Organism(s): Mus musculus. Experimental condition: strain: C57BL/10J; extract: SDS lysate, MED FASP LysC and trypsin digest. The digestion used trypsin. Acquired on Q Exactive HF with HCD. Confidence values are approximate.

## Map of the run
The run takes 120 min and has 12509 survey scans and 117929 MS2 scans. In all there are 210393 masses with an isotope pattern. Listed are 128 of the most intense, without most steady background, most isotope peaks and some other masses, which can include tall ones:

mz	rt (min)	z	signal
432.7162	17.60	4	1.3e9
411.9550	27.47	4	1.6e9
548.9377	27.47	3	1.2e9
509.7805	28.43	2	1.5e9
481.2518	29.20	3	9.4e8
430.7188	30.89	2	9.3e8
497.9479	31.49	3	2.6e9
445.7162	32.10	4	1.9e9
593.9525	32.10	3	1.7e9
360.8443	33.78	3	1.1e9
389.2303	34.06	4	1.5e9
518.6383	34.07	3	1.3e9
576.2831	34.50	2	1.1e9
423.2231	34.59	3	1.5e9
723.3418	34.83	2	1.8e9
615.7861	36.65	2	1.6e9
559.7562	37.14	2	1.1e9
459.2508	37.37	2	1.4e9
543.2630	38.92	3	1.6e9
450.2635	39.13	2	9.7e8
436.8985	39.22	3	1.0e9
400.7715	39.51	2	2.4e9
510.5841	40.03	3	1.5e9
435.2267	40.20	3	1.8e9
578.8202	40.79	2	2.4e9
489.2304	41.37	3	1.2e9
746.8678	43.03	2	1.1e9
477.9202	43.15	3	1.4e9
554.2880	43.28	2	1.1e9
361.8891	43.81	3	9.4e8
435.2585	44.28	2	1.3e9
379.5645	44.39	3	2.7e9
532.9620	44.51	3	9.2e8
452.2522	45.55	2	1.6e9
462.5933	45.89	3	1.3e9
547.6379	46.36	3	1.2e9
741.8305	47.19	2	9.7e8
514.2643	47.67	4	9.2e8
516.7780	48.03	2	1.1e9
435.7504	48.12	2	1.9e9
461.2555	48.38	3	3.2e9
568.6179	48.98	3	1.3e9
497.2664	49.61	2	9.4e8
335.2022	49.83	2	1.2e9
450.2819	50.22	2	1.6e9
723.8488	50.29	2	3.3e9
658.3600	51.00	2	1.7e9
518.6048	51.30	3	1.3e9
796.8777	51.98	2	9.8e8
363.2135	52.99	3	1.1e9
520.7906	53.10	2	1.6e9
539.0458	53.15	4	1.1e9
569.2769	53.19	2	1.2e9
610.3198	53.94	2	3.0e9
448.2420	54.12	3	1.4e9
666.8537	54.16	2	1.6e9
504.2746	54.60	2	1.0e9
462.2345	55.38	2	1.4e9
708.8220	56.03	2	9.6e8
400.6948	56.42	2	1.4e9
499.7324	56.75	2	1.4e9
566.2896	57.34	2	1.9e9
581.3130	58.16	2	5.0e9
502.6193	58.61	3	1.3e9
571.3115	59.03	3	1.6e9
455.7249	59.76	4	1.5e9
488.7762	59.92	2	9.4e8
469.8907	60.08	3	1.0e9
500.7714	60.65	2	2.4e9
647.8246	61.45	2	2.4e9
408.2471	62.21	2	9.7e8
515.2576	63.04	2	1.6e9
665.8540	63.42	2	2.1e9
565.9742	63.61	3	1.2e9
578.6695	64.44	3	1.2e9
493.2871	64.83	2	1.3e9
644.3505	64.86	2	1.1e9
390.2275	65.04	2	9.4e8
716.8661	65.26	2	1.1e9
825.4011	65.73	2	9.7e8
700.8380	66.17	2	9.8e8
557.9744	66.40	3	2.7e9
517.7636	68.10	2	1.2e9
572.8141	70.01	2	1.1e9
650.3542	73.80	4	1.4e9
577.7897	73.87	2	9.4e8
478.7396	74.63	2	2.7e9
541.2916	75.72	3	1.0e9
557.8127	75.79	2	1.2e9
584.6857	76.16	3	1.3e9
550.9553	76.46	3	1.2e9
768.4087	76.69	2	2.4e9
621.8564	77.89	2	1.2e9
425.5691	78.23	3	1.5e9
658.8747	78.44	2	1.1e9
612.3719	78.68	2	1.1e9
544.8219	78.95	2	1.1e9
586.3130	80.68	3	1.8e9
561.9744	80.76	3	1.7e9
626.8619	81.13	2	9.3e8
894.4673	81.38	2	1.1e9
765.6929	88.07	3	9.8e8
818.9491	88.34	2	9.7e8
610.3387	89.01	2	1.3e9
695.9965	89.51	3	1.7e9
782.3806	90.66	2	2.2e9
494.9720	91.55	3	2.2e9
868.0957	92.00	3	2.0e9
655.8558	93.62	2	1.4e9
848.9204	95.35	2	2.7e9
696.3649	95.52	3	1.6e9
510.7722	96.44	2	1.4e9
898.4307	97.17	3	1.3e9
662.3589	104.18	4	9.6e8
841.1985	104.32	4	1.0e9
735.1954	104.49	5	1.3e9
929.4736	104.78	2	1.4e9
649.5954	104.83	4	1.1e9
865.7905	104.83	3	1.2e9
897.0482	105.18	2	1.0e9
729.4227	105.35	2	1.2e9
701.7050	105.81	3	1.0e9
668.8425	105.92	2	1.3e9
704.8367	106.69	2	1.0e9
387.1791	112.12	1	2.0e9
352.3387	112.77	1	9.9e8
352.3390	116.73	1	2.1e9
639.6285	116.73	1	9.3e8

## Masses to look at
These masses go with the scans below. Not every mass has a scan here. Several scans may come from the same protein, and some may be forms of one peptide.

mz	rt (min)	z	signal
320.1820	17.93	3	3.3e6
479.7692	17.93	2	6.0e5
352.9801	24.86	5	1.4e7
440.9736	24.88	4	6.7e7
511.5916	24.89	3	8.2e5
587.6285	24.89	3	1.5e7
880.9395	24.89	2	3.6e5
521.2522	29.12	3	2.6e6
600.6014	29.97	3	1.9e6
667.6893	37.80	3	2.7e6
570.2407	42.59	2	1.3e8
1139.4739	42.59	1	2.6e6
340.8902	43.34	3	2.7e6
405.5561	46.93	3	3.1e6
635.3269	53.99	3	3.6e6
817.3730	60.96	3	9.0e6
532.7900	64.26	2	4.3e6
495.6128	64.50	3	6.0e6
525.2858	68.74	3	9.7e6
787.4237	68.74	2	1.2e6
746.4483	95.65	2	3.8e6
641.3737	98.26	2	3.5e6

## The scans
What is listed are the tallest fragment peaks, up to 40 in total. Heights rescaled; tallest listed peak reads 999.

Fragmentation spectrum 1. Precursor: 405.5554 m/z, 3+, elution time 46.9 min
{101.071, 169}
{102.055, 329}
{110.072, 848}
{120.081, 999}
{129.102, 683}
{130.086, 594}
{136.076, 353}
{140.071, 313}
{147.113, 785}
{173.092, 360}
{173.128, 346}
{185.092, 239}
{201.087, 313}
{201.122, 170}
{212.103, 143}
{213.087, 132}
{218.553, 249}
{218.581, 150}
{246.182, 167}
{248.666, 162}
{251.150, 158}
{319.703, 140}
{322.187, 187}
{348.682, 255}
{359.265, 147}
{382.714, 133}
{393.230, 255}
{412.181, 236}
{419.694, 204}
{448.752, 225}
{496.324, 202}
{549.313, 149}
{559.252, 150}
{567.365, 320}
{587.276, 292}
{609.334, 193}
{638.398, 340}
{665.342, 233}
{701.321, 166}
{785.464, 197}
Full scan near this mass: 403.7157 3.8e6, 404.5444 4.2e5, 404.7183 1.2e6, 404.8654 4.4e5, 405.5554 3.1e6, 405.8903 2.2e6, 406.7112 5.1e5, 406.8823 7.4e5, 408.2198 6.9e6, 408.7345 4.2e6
Top hit: QTAEFAAHLVK
Probability correct: 0.99
Other contenders: n/a
From: TBC domain-containing protein kinase-like protein (Tbck, Q8BM85)
Annotation:
{101.071, 169} [a1+]
{102.055, 329} [imm(E)]
{110.072, 848} [imm(H)]
{120.081, 999} [imm(F)]
{129.102, 683} [y1-H2O+]
{130.086, 594} [y1-NH3+]
{136.076, 353} [?]
{140.071, 313} [?]
{147.113, 785} [y1+]
{173.092, 360} [internal TA]
{173.128, 346} [?]
{185.092, 239} [?]
{201.087, 313} [internal AE]
{201.122, 170} [?]
{212.103, 143} [b2-H2O+]
{213.087, 132} [b2-NH3+]
{218.553, 249} [?]
{218.581, 150} [?]
{246.182, 167} [y2+]
{248.666, 162} [y4++]
{251.150, 158} [internal HL]
{319.703, 140} [y6++]
{322.187, 187} [internal AHL]
{348.682, 255} [?]
{359.265, 147} [y3+]
{382.714, 133} [?]
{393.230, 255} [?]
{412.181, 236} [b4-H2O+]
{419.694, 204} [b8-H2O++]
{448.752, 225} [y8-H2O++]
{496.324, 202} [y4+]
{549.313, 149} [?]
{559.252, 150} [b5-H2O+]
{567.365, 320} [y5+]
{587.276, 292} [?]
{609.334, 193} [?]
{638.398, 340} [y6+]
{665.342, 233} [?]
{701.321, 166} [b7-H2O+]
{785.464, 197} [y7+]

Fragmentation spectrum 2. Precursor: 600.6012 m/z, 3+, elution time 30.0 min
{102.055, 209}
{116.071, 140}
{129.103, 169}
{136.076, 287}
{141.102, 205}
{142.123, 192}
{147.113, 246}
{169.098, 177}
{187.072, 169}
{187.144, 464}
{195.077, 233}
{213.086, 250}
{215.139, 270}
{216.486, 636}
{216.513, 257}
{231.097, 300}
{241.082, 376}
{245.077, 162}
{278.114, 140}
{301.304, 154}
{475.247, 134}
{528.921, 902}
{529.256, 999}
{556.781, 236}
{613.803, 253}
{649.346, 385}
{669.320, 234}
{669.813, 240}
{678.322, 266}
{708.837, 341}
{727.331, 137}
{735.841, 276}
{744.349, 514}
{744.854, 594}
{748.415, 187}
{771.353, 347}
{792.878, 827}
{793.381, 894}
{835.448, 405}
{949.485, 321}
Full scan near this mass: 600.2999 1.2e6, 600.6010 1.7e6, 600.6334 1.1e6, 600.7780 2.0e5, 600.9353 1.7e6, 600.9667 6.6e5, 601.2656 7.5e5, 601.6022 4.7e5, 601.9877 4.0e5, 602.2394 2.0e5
Top hit: EEADENYNSVNTRMK
Probability correct: 0.99
Other contenders: n/a
From: Syntaxin-4 (Stx4, P70452)
Annotation:
{102.055, 209} [a1+]
{116.071, 140} [?]
{129.103, 169} [y1-H2O+]
{136.076, 287} [imm(Y)]
{141.102, 205} [?]
{142.123, 192} [?]
{147.113, 246} [y1+]
{169.098, 177} [?]
{187.072, 169} [?]
{187.144, 464} [?]
{195.077, 233} [?]
{213.086, 250} [?]
{215.139, 270} [?]
{216.486, 636} [?]
{216.513, 257} [?]
{231.097, 300} [a2+]
{241.082, 376} [b2-H2O+]
{245.077, 162} [?]
{278.114, 140} [?]
{301.304, 154} [?]
{475.247, 134} [y8++]
{528.921, 902} [?]
{529.256, 999} [?]
{556.781, 236} [y9++]
{613.803, 253} [y10++]
{649.346, 385} [y5+]
{669.320, 234} [y11-H2O++]
{669.813, 240} [y11-NH3++]
{678.322, 266} [y11++]
{708.837, 341} [?]
{727.331, 137} [y12-NH3++]
{735.841, 276} [y12++]
{744.349, 514} [?]
{744.854, 594} [?]
{748.415, 187} [y6+]
{771.353, 347} [y13++]
{792.878, 827} [?]
{793.381, 894} [?]
{835.448, 405} [y7+]
{949.485, 321} [y8+]

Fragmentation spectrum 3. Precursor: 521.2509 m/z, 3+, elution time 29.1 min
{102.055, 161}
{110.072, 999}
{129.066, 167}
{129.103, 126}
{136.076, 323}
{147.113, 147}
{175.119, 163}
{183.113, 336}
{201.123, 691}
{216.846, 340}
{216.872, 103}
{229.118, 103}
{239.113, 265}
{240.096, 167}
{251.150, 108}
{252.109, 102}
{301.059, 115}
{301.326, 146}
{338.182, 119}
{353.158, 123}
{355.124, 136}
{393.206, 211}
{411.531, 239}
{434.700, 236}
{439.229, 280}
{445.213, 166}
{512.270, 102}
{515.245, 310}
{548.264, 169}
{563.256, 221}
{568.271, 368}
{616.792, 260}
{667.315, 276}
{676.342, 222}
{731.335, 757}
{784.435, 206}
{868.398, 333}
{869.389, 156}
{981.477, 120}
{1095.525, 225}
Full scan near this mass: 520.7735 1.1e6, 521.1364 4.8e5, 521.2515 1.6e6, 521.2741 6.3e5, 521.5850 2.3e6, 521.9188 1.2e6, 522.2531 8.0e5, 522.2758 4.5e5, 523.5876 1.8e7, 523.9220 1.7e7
Top hit: EVTHNIHYETYR
Probability correct: 0.99
Other contenders: n/a
From: Neuronal-specific septin-3 (Septin3, Q9Z1S5)
Annotation:
{102.055, 161} [a1+]
{110.072, 999} [imm(H)]
{129.066, 167} [?]
{129.103, 126} [?]
{136.076, 323} [imm(Y)]
{147.113, 147} [?]
{175.119, 163} [y1+]
{183.113, 336} [?]
{201.123, 691} [a2+]
{216.846, 340} [?]
{216.872, 103} [?]
{229.118, 103} [b2+]
{239.113, 265} [internal TH]
{240.096, 167} [?]
{251.150, 108} [internal IH]
{252.109, 102} [internal HN]
{301.059, 115} [?]
{301.326, 146} [?]
{338.182, 119} [y2+]
{353.158, 123} [internal THN]
{355.124, 136} [?]
{393.206, 211} [?]
{411.531, 239} [y9+++]
{434.700, 236} [y6++]
{439.229, 280} [y3+]
{445.213, 166} [y10+++]
{512.270, 102} [?]
{515.245, 310} [precursor-H2O+++]
{548.264, 169} [y8++]
{563.256, 221} [b5-H2O+]
{568.271, 368} [y4+]
{616.792, 260} [y9++]
{667.315, 276} [y10++]
{676.342, 222} [b6-H2O+]
{731.335, 757} [y5+]
{784.435, 206} [?]
{868.398, 333} [y6+]
{869.389, 156} [?]
{981.477, 120} [y7+]
{1095.525, 225} [y8+]

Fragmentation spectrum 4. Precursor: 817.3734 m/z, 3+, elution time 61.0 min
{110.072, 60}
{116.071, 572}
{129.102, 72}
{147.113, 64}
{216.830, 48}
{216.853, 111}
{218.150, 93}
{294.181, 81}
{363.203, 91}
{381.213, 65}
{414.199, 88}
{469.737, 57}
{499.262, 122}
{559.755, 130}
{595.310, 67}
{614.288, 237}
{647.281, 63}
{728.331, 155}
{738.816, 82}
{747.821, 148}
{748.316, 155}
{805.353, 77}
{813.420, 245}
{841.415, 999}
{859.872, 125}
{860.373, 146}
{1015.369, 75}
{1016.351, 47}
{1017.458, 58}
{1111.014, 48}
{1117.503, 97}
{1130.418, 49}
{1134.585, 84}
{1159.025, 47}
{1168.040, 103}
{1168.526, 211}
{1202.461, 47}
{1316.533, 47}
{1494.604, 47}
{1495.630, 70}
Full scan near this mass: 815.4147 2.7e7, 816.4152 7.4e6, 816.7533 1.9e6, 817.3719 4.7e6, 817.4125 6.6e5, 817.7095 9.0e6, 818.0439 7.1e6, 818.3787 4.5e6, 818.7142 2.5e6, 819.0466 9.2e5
Top hit: RLNDN[Deamidated]GGLPPVSVDTEESHDSNP
Probability correct: 0.90
Other contenders: n/a
From: Neuronal-specific septin-3 (Septin3, Q9Z1S5)
Annotation:
{110.072, 60} [imm(H)]
{116.071, 572} [y1+]
{129.102, 72} [?]
{147.113, 64} [?]
{216.830, 48} [?]
{216.853, 111} [?]
{218.150, 93} [?]
{294.181, 81} [internal PPV]
{363.203, 91} [?]
{381.213, 65} [internal PPVS]
{414.199, 88} [?]
{469.737, 57} [b9++]
{499.262, 122} [b4+]
{559.755, 130} [?]
{595.310, 67} [internal PPVSVD]
{614.288, 237} [b5+]
{647.281, 63} [?]
{728.331, 155} [b7+]
{738.816, 82} [?]
{747.821, 148} [y14-H2O++]
{748.316, 155} [y14-NH3++]
{805.353, 77} [y15++]
{813.420, 245} [a8+]
{841.415, 999} [b8+]
{859.872, 125} [?]
{860.373, 146} [?]
{1015.369, 75} [?]
{1016.351, 47} [?]
{1017.458, 58} [?]
{1111.014, 48} [b21++]
{1117.503, 97} [?]
{1130.418, 49} [y10+]
{1134.585, 84} [b11+]
{1159.025, 47} [b22-H2O++]
{1168.040, 103} [b22++]
{1168.526, 211} [?]
{1202.461, 47} [?]
{1316.533, 47} [y12+]
{1494.604, 47} [?]
{1495.630, 70} [y14-NH3+]

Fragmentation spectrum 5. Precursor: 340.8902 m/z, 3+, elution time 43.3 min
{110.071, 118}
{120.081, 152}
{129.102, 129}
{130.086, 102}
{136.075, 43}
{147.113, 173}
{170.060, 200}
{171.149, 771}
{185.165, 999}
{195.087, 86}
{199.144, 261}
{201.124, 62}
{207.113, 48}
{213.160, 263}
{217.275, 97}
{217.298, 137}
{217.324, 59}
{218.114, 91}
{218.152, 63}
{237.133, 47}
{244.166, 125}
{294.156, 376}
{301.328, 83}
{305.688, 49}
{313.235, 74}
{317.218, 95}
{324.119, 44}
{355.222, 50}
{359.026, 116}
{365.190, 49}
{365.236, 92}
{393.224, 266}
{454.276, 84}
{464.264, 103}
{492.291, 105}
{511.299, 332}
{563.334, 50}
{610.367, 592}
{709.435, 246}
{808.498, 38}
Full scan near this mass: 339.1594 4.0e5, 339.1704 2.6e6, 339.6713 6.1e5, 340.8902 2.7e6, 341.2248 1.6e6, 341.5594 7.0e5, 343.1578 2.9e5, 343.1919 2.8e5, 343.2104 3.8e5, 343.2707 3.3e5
Top hit: VIVVVGHVAK
Probability correct: 0.99
Other contenders: n/a
From: TBC domain-containing protein kinase-like protein (Tbck, Q8BM85)
Annotation:
{110.071, 118} [imm(H)]
{120.081, 152} [?]
{129.102, 129} [y1-H2O+]
{130.086, 102} [y1-NH3+]
{136.075, 43} [?]
{147.113, 173} [y1+]
{170.060, 200} [?]
{171.149, 771} [internal VV-CO]
{185.165, 999} [a2+]
{195.087, 86} [internal GH]
{199.144, 261} [internal VV]
{201.124, 62} [y2-NH3+]
{207.113, 48} [?]
{213.160, 263} [b2+]
{217.275, 97} [?]
{217.298, 137} [?]
{217.324, 59} [?]
{218.114, 91} [?]
{218.152, 63} [y2+]
{237.133, 47} [internal HV]
{244.166, 125} [?]
{294.156, 376} [internal VGH]
{301.328, 83} [?]
{305.688, 49} [y6++]
{313.235, 74} [?]
{317.218, 95} [y3+]
{324.119, 44} [?]
{355.222, 50} [y7++]
{359.026, 116} [?]
{365.190, 49} [internal GHVA]
{365.236, 92} [?]
{393.224, 266} [internal VVGH]
{454.276, 84} [y4+]
{464.264, 103} [?]
{492.291, 105} [?]
{511.299, 332} [y5+]
{563.334, 50} [?]
{610.367, 592} [y6+]
{709.435, 246} [y7+]
{808.498, 38} [y8+]

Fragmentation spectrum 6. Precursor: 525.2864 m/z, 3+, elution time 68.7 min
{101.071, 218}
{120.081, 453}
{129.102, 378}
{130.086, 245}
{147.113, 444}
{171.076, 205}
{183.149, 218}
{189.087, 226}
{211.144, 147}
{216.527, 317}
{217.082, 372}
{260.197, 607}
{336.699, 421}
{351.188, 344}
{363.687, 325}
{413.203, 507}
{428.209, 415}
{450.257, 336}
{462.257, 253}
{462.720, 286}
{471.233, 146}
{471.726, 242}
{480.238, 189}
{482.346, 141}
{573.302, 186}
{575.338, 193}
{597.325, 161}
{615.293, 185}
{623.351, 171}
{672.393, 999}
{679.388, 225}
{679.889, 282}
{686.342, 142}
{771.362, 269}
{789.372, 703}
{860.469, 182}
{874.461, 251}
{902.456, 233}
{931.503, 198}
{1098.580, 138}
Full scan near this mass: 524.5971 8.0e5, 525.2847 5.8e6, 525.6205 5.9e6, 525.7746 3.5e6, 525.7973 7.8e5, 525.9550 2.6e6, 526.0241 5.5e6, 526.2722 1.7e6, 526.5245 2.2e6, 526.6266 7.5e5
Top hit: TDLSRESIPLSDLK
Probability correct: 0.99
Other contenders: n/a
From: TBC domain-containing protein kinase-like protein (Tbck, Q8BM85)
Annotation:
{101.071, 218} [?]
{120.081, 453} [?]
{129.102, 378} [y1-H2O+]
{130.086, 245} [y1-NH3+]
{147.113, 444} [y1+]
{171.076, 205} [?]
{183.149, 218} [internal IP-CO]
{189.087, 226} [a2+]
{211.144, 147} [internal IP]
{216.527, 317} [?]
{217.082, 372} [b2+]
{260.197, 607} [y2+]
{336.699, 421} [y6++]
{351.188, 344} [?]
{363.687, 325} [?]
{413.203, 507} [internal PLSD]
{428.209, 415} [?]
{450.257, 336} [?]
{462.257, 253} [y4+]
{462.720, 286} [?]
{471.233, 146} [?]
{471.726, 242} [?]
{480.238, 189} [?]
{482.346, 141} [?]
{573.302, 186} [b5+]
{575.338, 193} [y5+]
{597.325, 161} [?]
{615.293, 185} [?]
{623.351, 171} [?]
{672.393, 999} [y6+]
{679.388, 225} [y12++]
{679.889, 282} [y12++ M+1]
{686.342, 142} [?]
{771.362, 269} [b7-H2O+]
{789.372, 703} [b7+]
{860.469, 182} [?]
{874.461, 251} [a8+]
{902.456, 233} [b8+]
{931.503, 198} [?]
{1098.580, 138} [?]

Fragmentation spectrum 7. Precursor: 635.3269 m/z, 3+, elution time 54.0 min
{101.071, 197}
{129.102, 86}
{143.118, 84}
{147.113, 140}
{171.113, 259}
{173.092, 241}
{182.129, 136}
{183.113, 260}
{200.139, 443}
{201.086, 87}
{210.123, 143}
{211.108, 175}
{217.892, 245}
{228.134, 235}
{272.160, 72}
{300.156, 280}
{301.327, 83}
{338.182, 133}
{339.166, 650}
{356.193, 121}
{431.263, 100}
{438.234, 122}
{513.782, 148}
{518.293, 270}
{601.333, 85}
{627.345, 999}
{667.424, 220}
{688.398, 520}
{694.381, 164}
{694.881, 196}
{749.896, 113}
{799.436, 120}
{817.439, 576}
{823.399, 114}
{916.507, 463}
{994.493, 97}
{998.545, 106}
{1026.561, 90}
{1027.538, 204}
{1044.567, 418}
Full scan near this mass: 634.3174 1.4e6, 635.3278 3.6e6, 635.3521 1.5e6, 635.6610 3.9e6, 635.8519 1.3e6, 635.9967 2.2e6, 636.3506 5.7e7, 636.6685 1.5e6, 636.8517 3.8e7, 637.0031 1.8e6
Top hit: EATSQSVEQLEARVQTK
Probability correct: 0.90
Other contenders: n/a
From: Homer protein homolog 3 (Homer3, Q99JP6)
Annotation:
{101.071, 197} [imm(Q)]
{129.102, 86} [y1-H2O+]
{143.118, 84} [?]
{147.113, 140} [y1+]
{171.113, 259} [?]
{173.092, 241} [a2+]
{182.129, 136} [?]
{183.113, 260} [?]
{200.139, 443} [?]
{201.086, 87} [b2+]
{210.123, 143} [?]
{211.108, 175} [?]
{217.892, 245} [?]
{228.134, 235} [?]
{272.160, 72} [?]
{300.156, 280} [?]
{301.327, 83} [?]
{338.182, 133} [?]
{339.166, 650} [?]
{356.193, 121} [?]
{431.263, 100} [?]
{438.234, 122} [?]
{513.782, 148} [?]
{518.293, 270} [?]
{601.333, 85} [y10++]
{627.345, 999} [?]
{667.424, 220} [?]
{688.398, 520} [?]
{694.381, 164} [y12++]
{694.881, 196} [y12++ M+1]
{749.896, 113} [y13-NH3++]
{799.436, 120} [?]
{817.439, 576} [?]
{823.399, 114} [?]
{916.507, 463} [?]
{994.493, 97} [?]
{998.545, 106} [?]
{1026.561, 90} [?]
{1027.538, 204} [?]
{1044.567, 418} [?]

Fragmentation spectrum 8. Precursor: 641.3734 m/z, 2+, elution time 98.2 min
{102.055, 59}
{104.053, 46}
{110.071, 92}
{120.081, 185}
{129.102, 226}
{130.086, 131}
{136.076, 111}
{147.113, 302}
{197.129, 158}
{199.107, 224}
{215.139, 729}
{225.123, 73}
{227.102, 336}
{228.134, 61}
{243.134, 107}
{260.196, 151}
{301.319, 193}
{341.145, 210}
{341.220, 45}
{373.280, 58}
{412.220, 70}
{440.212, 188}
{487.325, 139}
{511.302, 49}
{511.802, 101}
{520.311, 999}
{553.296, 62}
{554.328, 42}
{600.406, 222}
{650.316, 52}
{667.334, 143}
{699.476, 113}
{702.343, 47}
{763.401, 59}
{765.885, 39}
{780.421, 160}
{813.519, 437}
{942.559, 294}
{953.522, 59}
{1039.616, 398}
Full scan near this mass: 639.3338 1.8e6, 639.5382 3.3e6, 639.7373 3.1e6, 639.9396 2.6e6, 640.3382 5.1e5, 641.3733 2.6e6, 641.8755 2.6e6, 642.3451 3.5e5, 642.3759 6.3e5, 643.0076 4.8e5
Top hit: ELPENVINILK
Probability correct: 0.99
Other contenders: n/a
From: TBC domain-containing protein kinase-like protein (Tbck, Q8BM85)
Annotation:
{102.055, 59} [a1+]
{104.053, 46} [?]
{110.071, 92} [?]
{120.081, 185} [?]
{129.102, 226} [y1-H2O+]
{130.086, 131} [y1-NH3+]
{136.076, 111} [?]
{147.113, 302} [y1+]
{197.129, 158} [?]
{199.107, 224} [internal PE-CO]
{215.139, 729} [a2+]
{225.123, 73} [b2-H2O+]
{227.102, 336} [internal PE]
{228.134, 61} [internal IN]
{243.134, 107} [b2+]
{260.196, 151} [y2+]
{301.319, 193} [?]
{341.145, 210} [internal PEN]
{341.220, 45} [internal INI]
{373.280, 58} [y3+]
{412.220, 70} [?]
{440.212, 188} [internal PENV]
{487.325, 139} [y4+]
{511.302, 49} [y9-H2O++]
{511.802, 101} [y9-NH3++]
{520.311, 999} [y9++]
{553.296, 62} [internal PENVI]
{554.328, 42} [?]
{600.406, 222} [y5+]
{650.316, 52} [?]
{667.334, 143} [?]
{699.476, 113} [y6+]
{702.343, 47} [?]
{763.401, 59} [?]
{765.885, 39} [?]
{780.421, 160} [?]
{813.519, 437} [y7+]
{942.559, 294} [y8+]
{953.522, 59} [?]
{1039.616, 398} [y9+]

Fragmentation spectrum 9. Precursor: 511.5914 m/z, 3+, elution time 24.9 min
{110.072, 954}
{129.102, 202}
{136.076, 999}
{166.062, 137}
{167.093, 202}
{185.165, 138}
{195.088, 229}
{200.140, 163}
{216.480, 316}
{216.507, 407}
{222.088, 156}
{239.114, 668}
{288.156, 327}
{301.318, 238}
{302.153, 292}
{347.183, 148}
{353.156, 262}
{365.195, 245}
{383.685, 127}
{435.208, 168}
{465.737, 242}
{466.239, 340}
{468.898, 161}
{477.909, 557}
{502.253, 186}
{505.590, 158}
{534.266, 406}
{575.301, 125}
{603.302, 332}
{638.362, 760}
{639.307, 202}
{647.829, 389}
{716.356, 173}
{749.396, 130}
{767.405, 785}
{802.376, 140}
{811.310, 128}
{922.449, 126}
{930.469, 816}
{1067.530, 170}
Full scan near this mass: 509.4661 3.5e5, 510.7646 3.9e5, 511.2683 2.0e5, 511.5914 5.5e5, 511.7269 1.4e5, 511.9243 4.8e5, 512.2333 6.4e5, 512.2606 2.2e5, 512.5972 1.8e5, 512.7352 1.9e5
Top hit: THNIHYETYRAK
Probability correct: 0.99
Other contenders: n/a
From: Neuronal-specific septin-3 (Septin3, Q9Z1S5)
Annotation:
{110.072, 954} [imm(H)]
{129.102, 202} [y1-H2O+]
{136.076, 999} [imm(Y)]
{166.062, 137} [?]
{167.093, 202} [?]
{185.165, 138} [?]
{195.088, 229} [?]
{200.140, 163} [y2-H2O+]
{216.480, 316} [?]
{216.507, 407} [?]
{222.088, 156} [?]
{239.114, 668} [b2+]
{288.156, 327} [?]
{301.318, 238} [?]
{302.153, 292} [b5++]
{347.183, 148} [?]
{353.156, 262} [b3+]
{365.195, 245} [internal HNI]
{383.685, 127} [b6++]
{435.208, 168} [?]
{465.737, 242} [y7++]
{466.239, 340} [b4+]
{468.898, 161} [?]
{477.909, 557} [y11+++]
{502.253, 186} [internal HNIH]
{505.590, 158} [precursor-H2O+++]
{534.266, 406} [y8++]
{575.301, 125} [a5+]
{603.302, 332} [b5+]
{638.362, 760} [y5+]
{639.307, 202} [?]
{647.829, 389} [y10++]
{716.356, 173} [y11++]
{749.396, 130} [y6-H2O+]
{767.405, 785} [y6+]
{802.376, 140} [?]
{811.310, 128} [?]
{922.449, 126} [?]
{930.469, 816} [y7+]
{1067.530, 170} [y8+]

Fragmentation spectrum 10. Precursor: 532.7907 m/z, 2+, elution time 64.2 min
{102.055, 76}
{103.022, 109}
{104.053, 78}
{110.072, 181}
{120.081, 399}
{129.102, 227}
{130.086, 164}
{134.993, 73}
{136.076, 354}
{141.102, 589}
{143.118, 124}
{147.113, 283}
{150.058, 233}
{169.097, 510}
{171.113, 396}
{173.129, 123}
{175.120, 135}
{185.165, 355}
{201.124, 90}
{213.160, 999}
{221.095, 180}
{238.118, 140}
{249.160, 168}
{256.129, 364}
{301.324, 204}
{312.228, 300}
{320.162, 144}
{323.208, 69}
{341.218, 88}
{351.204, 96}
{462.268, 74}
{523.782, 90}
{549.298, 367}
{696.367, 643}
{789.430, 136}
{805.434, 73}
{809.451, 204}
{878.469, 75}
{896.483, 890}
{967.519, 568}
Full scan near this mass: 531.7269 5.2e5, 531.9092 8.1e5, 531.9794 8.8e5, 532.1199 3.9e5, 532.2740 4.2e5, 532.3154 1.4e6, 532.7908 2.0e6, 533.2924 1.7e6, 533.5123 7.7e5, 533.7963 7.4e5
Top hit: PASLFSSSLR
Probability correct: 0.99
Other contenders: n/a
From: TBC domain-containing protein kinase-like protein (Tbck, Q8BM85)
Annotation:
{102.055, 76} [?]
{103.022, 109} [?]
{104.053, 78} [?]
{110.072, 181} [?]
{120.081, 399} [imm(F)]
{129.102, 227} [?]
{130.086, 164} [?]
{134.993, 73} [?]
{136.076, 354} [?]
{141.102, 589} [a2+]
{143.118, 124} [?]
{147.113, 283} [?]
{150.058, 233} [?]
{169.097, 510} [b2+]
{171.113, 396} [?]
{173.129, 123} [internal SL-CO]
{175.120, 135} [y1+]
{185.165, 355} [?]
{201.124, 90} [internal SL]
{213.160, 999} [?]
{221.095, 180} [?]
{238.118, 140} [b3-H2O+]
{249.160, 168} [?]
{256.129, 364} [b3+]
{301.324, 204} [?]
{312.228, 300} [?]
{320.162, 144} [?]
{323.208, 69} [?]
{341.218, 88} [?]
{351.204, 96} [b4-H2O+]
{462.268, 74} [y4+]
{523.782, 90} [precursor-H2O++]
{549.298, 367} [y5+]
{696.367, 643} [y6+]
{789.430, 136} [?]
{805.434, 73} [?]
{809.451, 204} [y7+]
{878.469, 75} [y8-H2O+]
{896.483, 890} [y8+]
{967.519, 568} [y9+]

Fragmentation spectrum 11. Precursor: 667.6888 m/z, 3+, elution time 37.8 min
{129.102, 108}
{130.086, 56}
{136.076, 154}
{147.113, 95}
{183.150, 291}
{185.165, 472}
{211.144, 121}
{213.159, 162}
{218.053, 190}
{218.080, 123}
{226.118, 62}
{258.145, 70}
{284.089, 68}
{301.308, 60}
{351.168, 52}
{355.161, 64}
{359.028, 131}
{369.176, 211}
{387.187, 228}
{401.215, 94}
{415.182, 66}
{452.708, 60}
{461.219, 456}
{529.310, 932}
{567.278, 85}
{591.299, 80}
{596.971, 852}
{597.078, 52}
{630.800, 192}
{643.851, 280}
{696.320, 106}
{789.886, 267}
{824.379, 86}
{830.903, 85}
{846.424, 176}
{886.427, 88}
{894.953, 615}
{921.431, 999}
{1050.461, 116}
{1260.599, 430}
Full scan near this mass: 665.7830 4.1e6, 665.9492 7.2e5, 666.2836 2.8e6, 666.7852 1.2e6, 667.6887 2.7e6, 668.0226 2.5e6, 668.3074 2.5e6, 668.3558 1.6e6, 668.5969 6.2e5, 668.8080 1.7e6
Top hit: VIPLYGRGSTGQQDPREK
Probability correct: 0.90
Other contenders: n/a
From: E3 ubiquitin-protein ligase RNF185 (Rnf185, Q91YT2)
Annotation:
{129.102, 108} [y1-H2O+]
{130.086, 56} [y1-NH3+]
{136.076, 154} [imm(Y)]
{147.113, 95} [y1+]
{183.150, 291} [?]
{185.165, 472} [a2+]
{211.144, 121} [?]
{213.159, 162} [b2+]
{218.053, 190} [?]
{218.080, 123} [?]
{226.118, 62} [?]
{258.145, 70} [y2-H2O+]
{284.089, 68} [?]
{301.308, 60} [?]
{351.168, 52} [?]
{355.161, 64} [?]
{359.028, 131} [?]
{369.176, 211} [?]
{387.187, 228} [?]
{401.215, 94} [?]
{415.182, 66} [?]
{452.708, 60} [?]
{461.219, 456} [?]
{529.310, 932} [y4+]
{567.278, 85} [?]
{591.299, 80} [?]
{596.971, 852} [y16+++]
{597.078, 52} [?]
{630.800, 192} [?]
{643.851, 280} [?]
{696.320, 106} [?]
{789.886, 267} [y14++]
{824.379, 86} [?]
{830.903, 85} [?]
{846.424, 176} [y15++]
{886.427, 88} [?]
{894.953, 615} [y16++]
{921.431, 999} [?]
{1050.461, 116} [?]
{1260.599, 430} [?]

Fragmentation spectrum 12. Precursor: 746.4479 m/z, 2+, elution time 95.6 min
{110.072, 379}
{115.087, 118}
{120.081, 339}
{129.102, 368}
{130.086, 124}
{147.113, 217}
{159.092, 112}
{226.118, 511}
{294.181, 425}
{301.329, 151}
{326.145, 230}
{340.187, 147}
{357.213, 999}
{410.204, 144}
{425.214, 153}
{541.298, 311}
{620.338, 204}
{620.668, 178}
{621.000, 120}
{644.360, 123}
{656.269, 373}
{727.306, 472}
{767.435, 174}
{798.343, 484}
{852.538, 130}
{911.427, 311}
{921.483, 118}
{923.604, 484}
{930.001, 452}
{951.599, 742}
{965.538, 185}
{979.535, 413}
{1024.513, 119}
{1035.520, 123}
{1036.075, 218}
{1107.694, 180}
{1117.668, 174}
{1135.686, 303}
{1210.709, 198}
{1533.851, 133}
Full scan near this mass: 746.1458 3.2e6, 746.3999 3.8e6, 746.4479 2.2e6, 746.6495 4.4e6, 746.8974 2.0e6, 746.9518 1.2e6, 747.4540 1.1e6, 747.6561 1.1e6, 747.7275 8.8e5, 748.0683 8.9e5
Top hit: IRPTGLLTVPSPQI
Probability correct: 0.60
Other contenders: another sequence or form [0.40]
From: TBC domain-containing protein kinase-like protein (Tbck, Q8BM85), if the peptide is right
Annotation:
{110.072, 379} [?]
{115.087, 118} [?]
{120.081, 339} [?]
{129.102, 368} [?]
{130.086, 124} [?]
{147.113, 217} [?]
{159.092, 112} [?]
{226.118, 511} [?]
{294.181, 425} [?]
{301.329, 151} [?]
{326.145, 230} [?]
{340.187, 147} [y3-NH3+]
{357.213, 999} [y3+]
{410.204, 144} [internal PSPQ]
{425.214, 153} [?]
{541.298, 311} [y5+]
{620.338, 204} [?]
{620.668, 178} [?]
{621.000, 120} [?]
{644.360, 123} [?]
{656.269, 373} [?]
{727.306, 472} [?]
{767.435, 174} [?]
{798.343, 484} [?]
{852.538, 130} [b8+]
{911.427, 311} [?]
{921.483, 118} [?]
{923.604, 484} [a9+]
{930.001, 452} [?]
{951.599, 742} [b9+]
{965.538, 185} [?]
{979.535, 413} [?]
{1024.513, 119} [?]
{1035.520, 123} [?]
{1036.075, 218} [?]
{1107.694, 180} [a11+]
{1117.668, 174} [b11-H2O+]
{1135.686, 303} [b11+]
{1210.709, 198} [?]
{1533.851, 133} [?]

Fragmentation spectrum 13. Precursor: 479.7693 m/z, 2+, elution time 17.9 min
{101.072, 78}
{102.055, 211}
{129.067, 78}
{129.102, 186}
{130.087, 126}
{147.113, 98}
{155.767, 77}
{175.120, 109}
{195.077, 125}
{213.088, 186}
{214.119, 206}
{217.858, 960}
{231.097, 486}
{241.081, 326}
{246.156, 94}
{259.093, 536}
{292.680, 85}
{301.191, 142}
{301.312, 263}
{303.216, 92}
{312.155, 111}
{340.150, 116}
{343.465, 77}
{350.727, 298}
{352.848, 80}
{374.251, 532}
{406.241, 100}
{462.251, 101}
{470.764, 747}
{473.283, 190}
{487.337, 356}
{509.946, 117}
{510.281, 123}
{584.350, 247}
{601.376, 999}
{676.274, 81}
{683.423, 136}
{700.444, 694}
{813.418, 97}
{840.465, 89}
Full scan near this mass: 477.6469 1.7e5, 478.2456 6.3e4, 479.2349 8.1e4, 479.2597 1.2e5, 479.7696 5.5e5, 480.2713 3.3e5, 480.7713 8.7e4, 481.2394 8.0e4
Top hit: EEVNIARK
Probability correct: 0.99
Other contenders: n/a
From: Neuronal-specific septin-3 (Septin3, Q9Z1S5)
Annotation:
{101.072, 78} [?]
{102.055, 211} [a1+]
{129.067, 78} [?]
{129.102, 186} [y1-H2O+]
{130.087, 126} [y1-NH3+]
{147.113, 98} [y1+]
{155.767, 77} [?]
{175.120, 109} [?]
{195.077, 125} [?]
{213.088, 186} [?]
{214.119, 206} [internal VN]
{217.858, 960} [?]
{231.097, 486} [a2+]
{241.081, 326} [b2-H2O+]
{246.156, 94} [?]
{259.093, 536} [b2+]
{292.680, 85} [y5-NH3++]
{301.191, 142} [y5++]
{301.312, 263} [?]
{303.216, 92} [y2+]
{312.155, 111} [?]
{340.150, 116} [b3-H2O+]
{343.465, 77} [?]
{350.727, 298} [y6++]
{352.848, 80} [?]
{374.251, 532} [y3+]
{406.241, 100} [y7-H2O++]
{462.251, 101} [?]
{470.764, 747} [precursor-H2O++]
{473.283, 190} [?]
{487.337, 356} [y4+]
{509.946, 117} [?]
{510.281, 123} [?]
{584.350, 247} [y5-NH3+]
{601.376, 999} [y5+]
{676.274, 81} [?]
{683.423, 136} [y6-NH3+]
{700.444, 694} [y6+]
{813.418, 97} [?]
{840.465, 89} [?]

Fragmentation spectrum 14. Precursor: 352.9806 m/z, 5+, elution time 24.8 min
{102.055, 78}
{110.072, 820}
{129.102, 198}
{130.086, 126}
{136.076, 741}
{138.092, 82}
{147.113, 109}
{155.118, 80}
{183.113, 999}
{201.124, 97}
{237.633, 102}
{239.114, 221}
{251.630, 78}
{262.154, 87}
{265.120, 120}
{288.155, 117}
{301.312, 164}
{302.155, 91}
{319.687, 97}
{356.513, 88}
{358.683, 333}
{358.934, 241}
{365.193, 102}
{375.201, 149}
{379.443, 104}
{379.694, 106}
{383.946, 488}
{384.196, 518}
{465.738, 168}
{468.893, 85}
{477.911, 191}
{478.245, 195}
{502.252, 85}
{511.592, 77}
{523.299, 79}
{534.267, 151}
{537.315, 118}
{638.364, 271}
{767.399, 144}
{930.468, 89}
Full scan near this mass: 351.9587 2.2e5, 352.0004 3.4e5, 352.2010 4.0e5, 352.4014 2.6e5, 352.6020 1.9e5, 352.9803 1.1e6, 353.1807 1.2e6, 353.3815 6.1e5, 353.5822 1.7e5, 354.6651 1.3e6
Against scan 3, this peptide measures about 199.14 Da heavier. Moved by the same mass, divided by the ion's charge: that scan's y2+ to 537.315 (y4+ here), y3+ to 638.364 (y5+ here), y4+ to 767.399 (y6+ here), y5+ to 930.468 (y7+ here), y6++ to 534.267 (y8++ here).
Top hit: EVTHNIHYETYRAK
Probability correct: 0.99
Other contenders: n/a
From: Neuronal-specific septin-3 (Septin3, Q9Z1S5)
Annotation:
{102.055, 78} [a1+]
{110.072, 820} [imm(H)]
{129.102, 198} [y1-H2O+]
{130.086, 126} [y1-NH3+]
{136.076, 741} [imm(Y)]
{138.092, 82} [?]
{147.113, 109} [y1+]
{155.118, 80} [?]
{183.113, 999} [?]
{201.124, 97} [a2+]
{237.633, 102} [?]
{239.114, 221} [internal TH]
{251.630, 78} [?]
{262.154, 87} [?]
{265.120, 120} [internal TY]
{288.155, 117} [?]
{301.312, 164} [?]
{302.155, 91} [?]
{319.687, 97} [y5++]
{356.513, 88} [y8+++]
{358.683, 333} [?]
{358.934, 241} [?]
{365.193, 102} [internal HNI]
{375.201, 149} [y6-H2O++]
{379.443, 104} [?]
{379.694, 106} [?]
{383.946, 488} [?]
{384.196, 518} [?]
{465.738, 168} [y7++]
{468.893, 85} [?]
{477.911, 191} [y11+++]
{478.245, 195} [y11+++ M+1]
{502.252, 85} [internal HNIH]
{511.592, 77} [y12+++]
{523.299, 79} [?]
{534.267, 151} [y8++]
{537.315, 118} [y4+]
{638.364, 271} [y5+]
{767.399, 144} [y6+]
{930.468, 89} [y7+]

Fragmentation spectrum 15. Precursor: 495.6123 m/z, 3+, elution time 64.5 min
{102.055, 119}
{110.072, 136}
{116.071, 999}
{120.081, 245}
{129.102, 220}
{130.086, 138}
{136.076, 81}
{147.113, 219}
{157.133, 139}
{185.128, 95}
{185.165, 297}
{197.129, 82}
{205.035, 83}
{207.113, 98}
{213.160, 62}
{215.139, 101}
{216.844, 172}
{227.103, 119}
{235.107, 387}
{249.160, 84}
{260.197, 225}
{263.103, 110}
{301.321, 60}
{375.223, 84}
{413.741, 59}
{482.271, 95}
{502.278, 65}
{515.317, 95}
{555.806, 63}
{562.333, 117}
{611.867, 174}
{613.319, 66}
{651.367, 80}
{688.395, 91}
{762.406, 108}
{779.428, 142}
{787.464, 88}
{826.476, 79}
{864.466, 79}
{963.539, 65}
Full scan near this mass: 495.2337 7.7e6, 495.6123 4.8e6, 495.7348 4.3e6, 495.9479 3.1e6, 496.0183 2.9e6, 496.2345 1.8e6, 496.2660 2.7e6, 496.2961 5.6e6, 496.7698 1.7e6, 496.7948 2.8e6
Top hit: DFVIRTHLQDLK
Probability correct: 0.90
Other contenders: n/a
From: Neuronal-specific septin-3 (Septin3, Q9Z1S5)
Annotation:
{102.055, 119} [?]
{110.072, 136} [imm(H)]
{116.071, 999} [?]
{120.081, 245} [imm(F)]
{129.102, 220} [y1-H2O+]
{130.086, 138} [y1-NH3+]
{136.076, 81} [?]
{147.113, 219} [y1+]
{157.133, 139} [?]
{185.128, 95} [?]
{185.165, 297} [?]
{197.129, 82} [?]
{205.035, 83} [?]
{207.113, 98} [?]
{213.160, 62} [?]
{215.139, 101} [?]
{216.844, 172} [?]
{227.103, 119} [?]
{235.107, 387} [a2+]
{249.160, 84} [?]
{260.197, 225} [y2+]
{263.103, 110} [b2+]
{301.321, 60} [?]
{375.223, 84} [y3+]
{413.741, 59} [?]
{482.271, 95} [?]
{502.278, 65} [?]
{515.317, 95} [?]
{555.806, 63} [b9++]
{562.333, 117} [y9++]
{611.867, 174} [y10++]
{613.319, 66} [b10++]
{651.367, 80} [?]
{688.395, 91} [?]
{762.406, 108} [?]
{779.428, 142} [?]
{787.464, 88} [?]
{826.476, 79} [?]
{864.466, 79} [?]
{963.539, 65} [?]

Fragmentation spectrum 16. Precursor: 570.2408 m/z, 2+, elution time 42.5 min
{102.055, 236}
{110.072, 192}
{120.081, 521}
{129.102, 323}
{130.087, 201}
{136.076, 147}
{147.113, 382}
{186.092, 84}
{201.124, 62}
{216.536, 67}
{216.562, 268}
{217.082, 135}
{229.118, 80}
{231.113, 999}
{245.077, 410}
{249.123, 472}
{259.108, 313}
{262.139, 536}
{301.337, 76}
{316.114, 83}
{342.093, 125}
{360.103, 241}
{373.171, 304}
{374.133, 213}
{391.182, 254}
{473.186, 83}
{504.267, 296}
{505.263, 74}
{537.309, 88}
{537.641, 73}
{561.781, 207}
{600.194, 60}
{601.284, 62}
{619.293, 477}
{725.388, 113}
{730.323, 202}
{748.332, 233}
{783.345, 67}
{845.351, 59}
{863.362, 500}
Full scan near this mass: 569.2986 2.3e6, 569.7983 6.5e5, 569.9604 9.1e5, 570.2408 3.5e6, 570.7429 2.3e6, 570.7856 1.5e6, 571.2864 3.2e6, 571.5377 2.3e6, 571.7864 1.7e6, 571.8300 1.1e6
Top hit: EFDEDLEDK
Probability correct: 0.99
Other contenders: n/a
From: Neuronal-specific septin-3 (Septin3, Q9Z1S5)
Annotation:
{102.055, 236} [a1+]
{110.072, 192} [?]
{120.081, 521} [imm(F)]
{129.102, 323} [y1-H2O+]
{130.087, 201} [y1-NH3+]
{136.076, 147} [?]
{147.113, 382} [y1+]
{186.092, 84} [?]
{201.124, 62} [internal DL-CO]
{216.536, 67} [?]
{216.562, 268} [?]
{217.082, 135} [internal DE-CO]
{229.118, 80} [internal DL]
{231.113, 999} [?]
{245.077, 410} [internal DE]
{249.123, 472} [a2+]
{259.108, 313} [b2-H2O+]
{262.139, 536} [y2+]
{301.337, 76} [?]
{316.114, 83} [?]
{342.093, 125} [internal DED-H2O]
{360.103, 241} [internal DED]
{373.171, 304} [y3-H2O+]
{374.133, 213} [b3-H2O+]
{391.182, 254} [y3+]
{473.186, 83} [internal DEDL]
{504.267, 296} [y4+]
{505.263, 74} [?]
{537.309, 88} [?]
{537.641, 73} [?]
{561.781, 207} [?]
{600.194, 60} [?]
{601.284, 62} [y5-H2O+]
{619.293, 477} [y5+]
{725.388, 113} [?]
{730.323, 202} [y6-H2O+]
{748.332, 233} [y6+]
{783.345, 67} [?]
{845.351, 59} [y7-H2O+]
{863.362, 500} [y7+]

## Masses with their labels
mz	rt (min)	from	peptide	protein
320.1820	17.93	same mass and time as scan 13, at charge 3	EEVNIARK	Septin3
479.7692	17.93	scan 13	EEVNIARK	Septin3
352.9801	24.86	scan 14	EVTHNIHYETYRAK	Septin3
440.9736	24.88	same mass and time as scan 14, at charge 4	EVTHNIHYETYRAK	Septin3
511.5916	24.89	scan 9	THNIHYETYRAK	Septin3
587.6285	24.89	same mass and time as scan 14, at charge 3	EVTHNIHYETYRAK	Septin3
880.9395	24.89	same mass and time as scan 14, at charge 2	EVTHNIHYETYRAK	Septin3
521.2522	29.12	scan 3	EVTHNIHYETYR	Septin3
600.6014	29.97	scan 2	EEADENYNSVNTRMK	Stx4
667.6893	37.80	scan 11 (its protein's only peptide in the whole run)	VIPLYGRGSTGQQDPREK	Rnf185 (rests on one peptide)
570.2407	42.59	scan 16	EFDEDLEDK	Septin3
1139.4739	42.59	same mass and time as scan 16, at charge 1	EFDEDLEDK	Septin3
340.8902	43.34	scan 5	VIVVVGHVAK	Tbck
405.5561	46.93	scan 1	QTAEFAAHLVK	Tbck
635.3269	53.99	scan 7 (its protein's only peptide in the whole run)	EATSQSVEQLEARVQTK	Homer3 (rests on one peptide)
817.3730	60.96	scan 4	RLNDN[Deamidated]GGLPPVSVDTEESHDSNP	Septin3
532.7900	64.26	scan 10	PASLFSSSLR	Tbck
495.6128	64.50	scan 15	DFVIRTHLQDLK	Septin3
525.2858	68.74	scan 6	TDLSRESIPLSDLK	Tbck
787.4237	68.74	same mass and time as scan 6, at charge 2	TDLSRESIPLSDLK	Tbck
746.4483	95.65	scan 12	IRPTGLLTVPSPQI (uncertain)	Tbck, if the peptide is right
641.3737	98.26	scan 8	ELPENVINILK	Tbck

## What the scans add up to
- Scans 1, 5, 6, 8 and 10: 5 peptides of TBC domain-containing protein kinase-like protein (Tbck, Q8BM85). These scans cover residues 241-251, 286-295, 743-756 and 844-864 of its 893 residues. Scan 12 may belong here too.
- Scans 3, 4, 9, 13, 14, 15 and 16: 7 peptides of Neuronal-specific septin-3 (Septin3, Q9Z1S5). These scans cover residues 156-163, 240-248 and 302-350 of its 350 residues.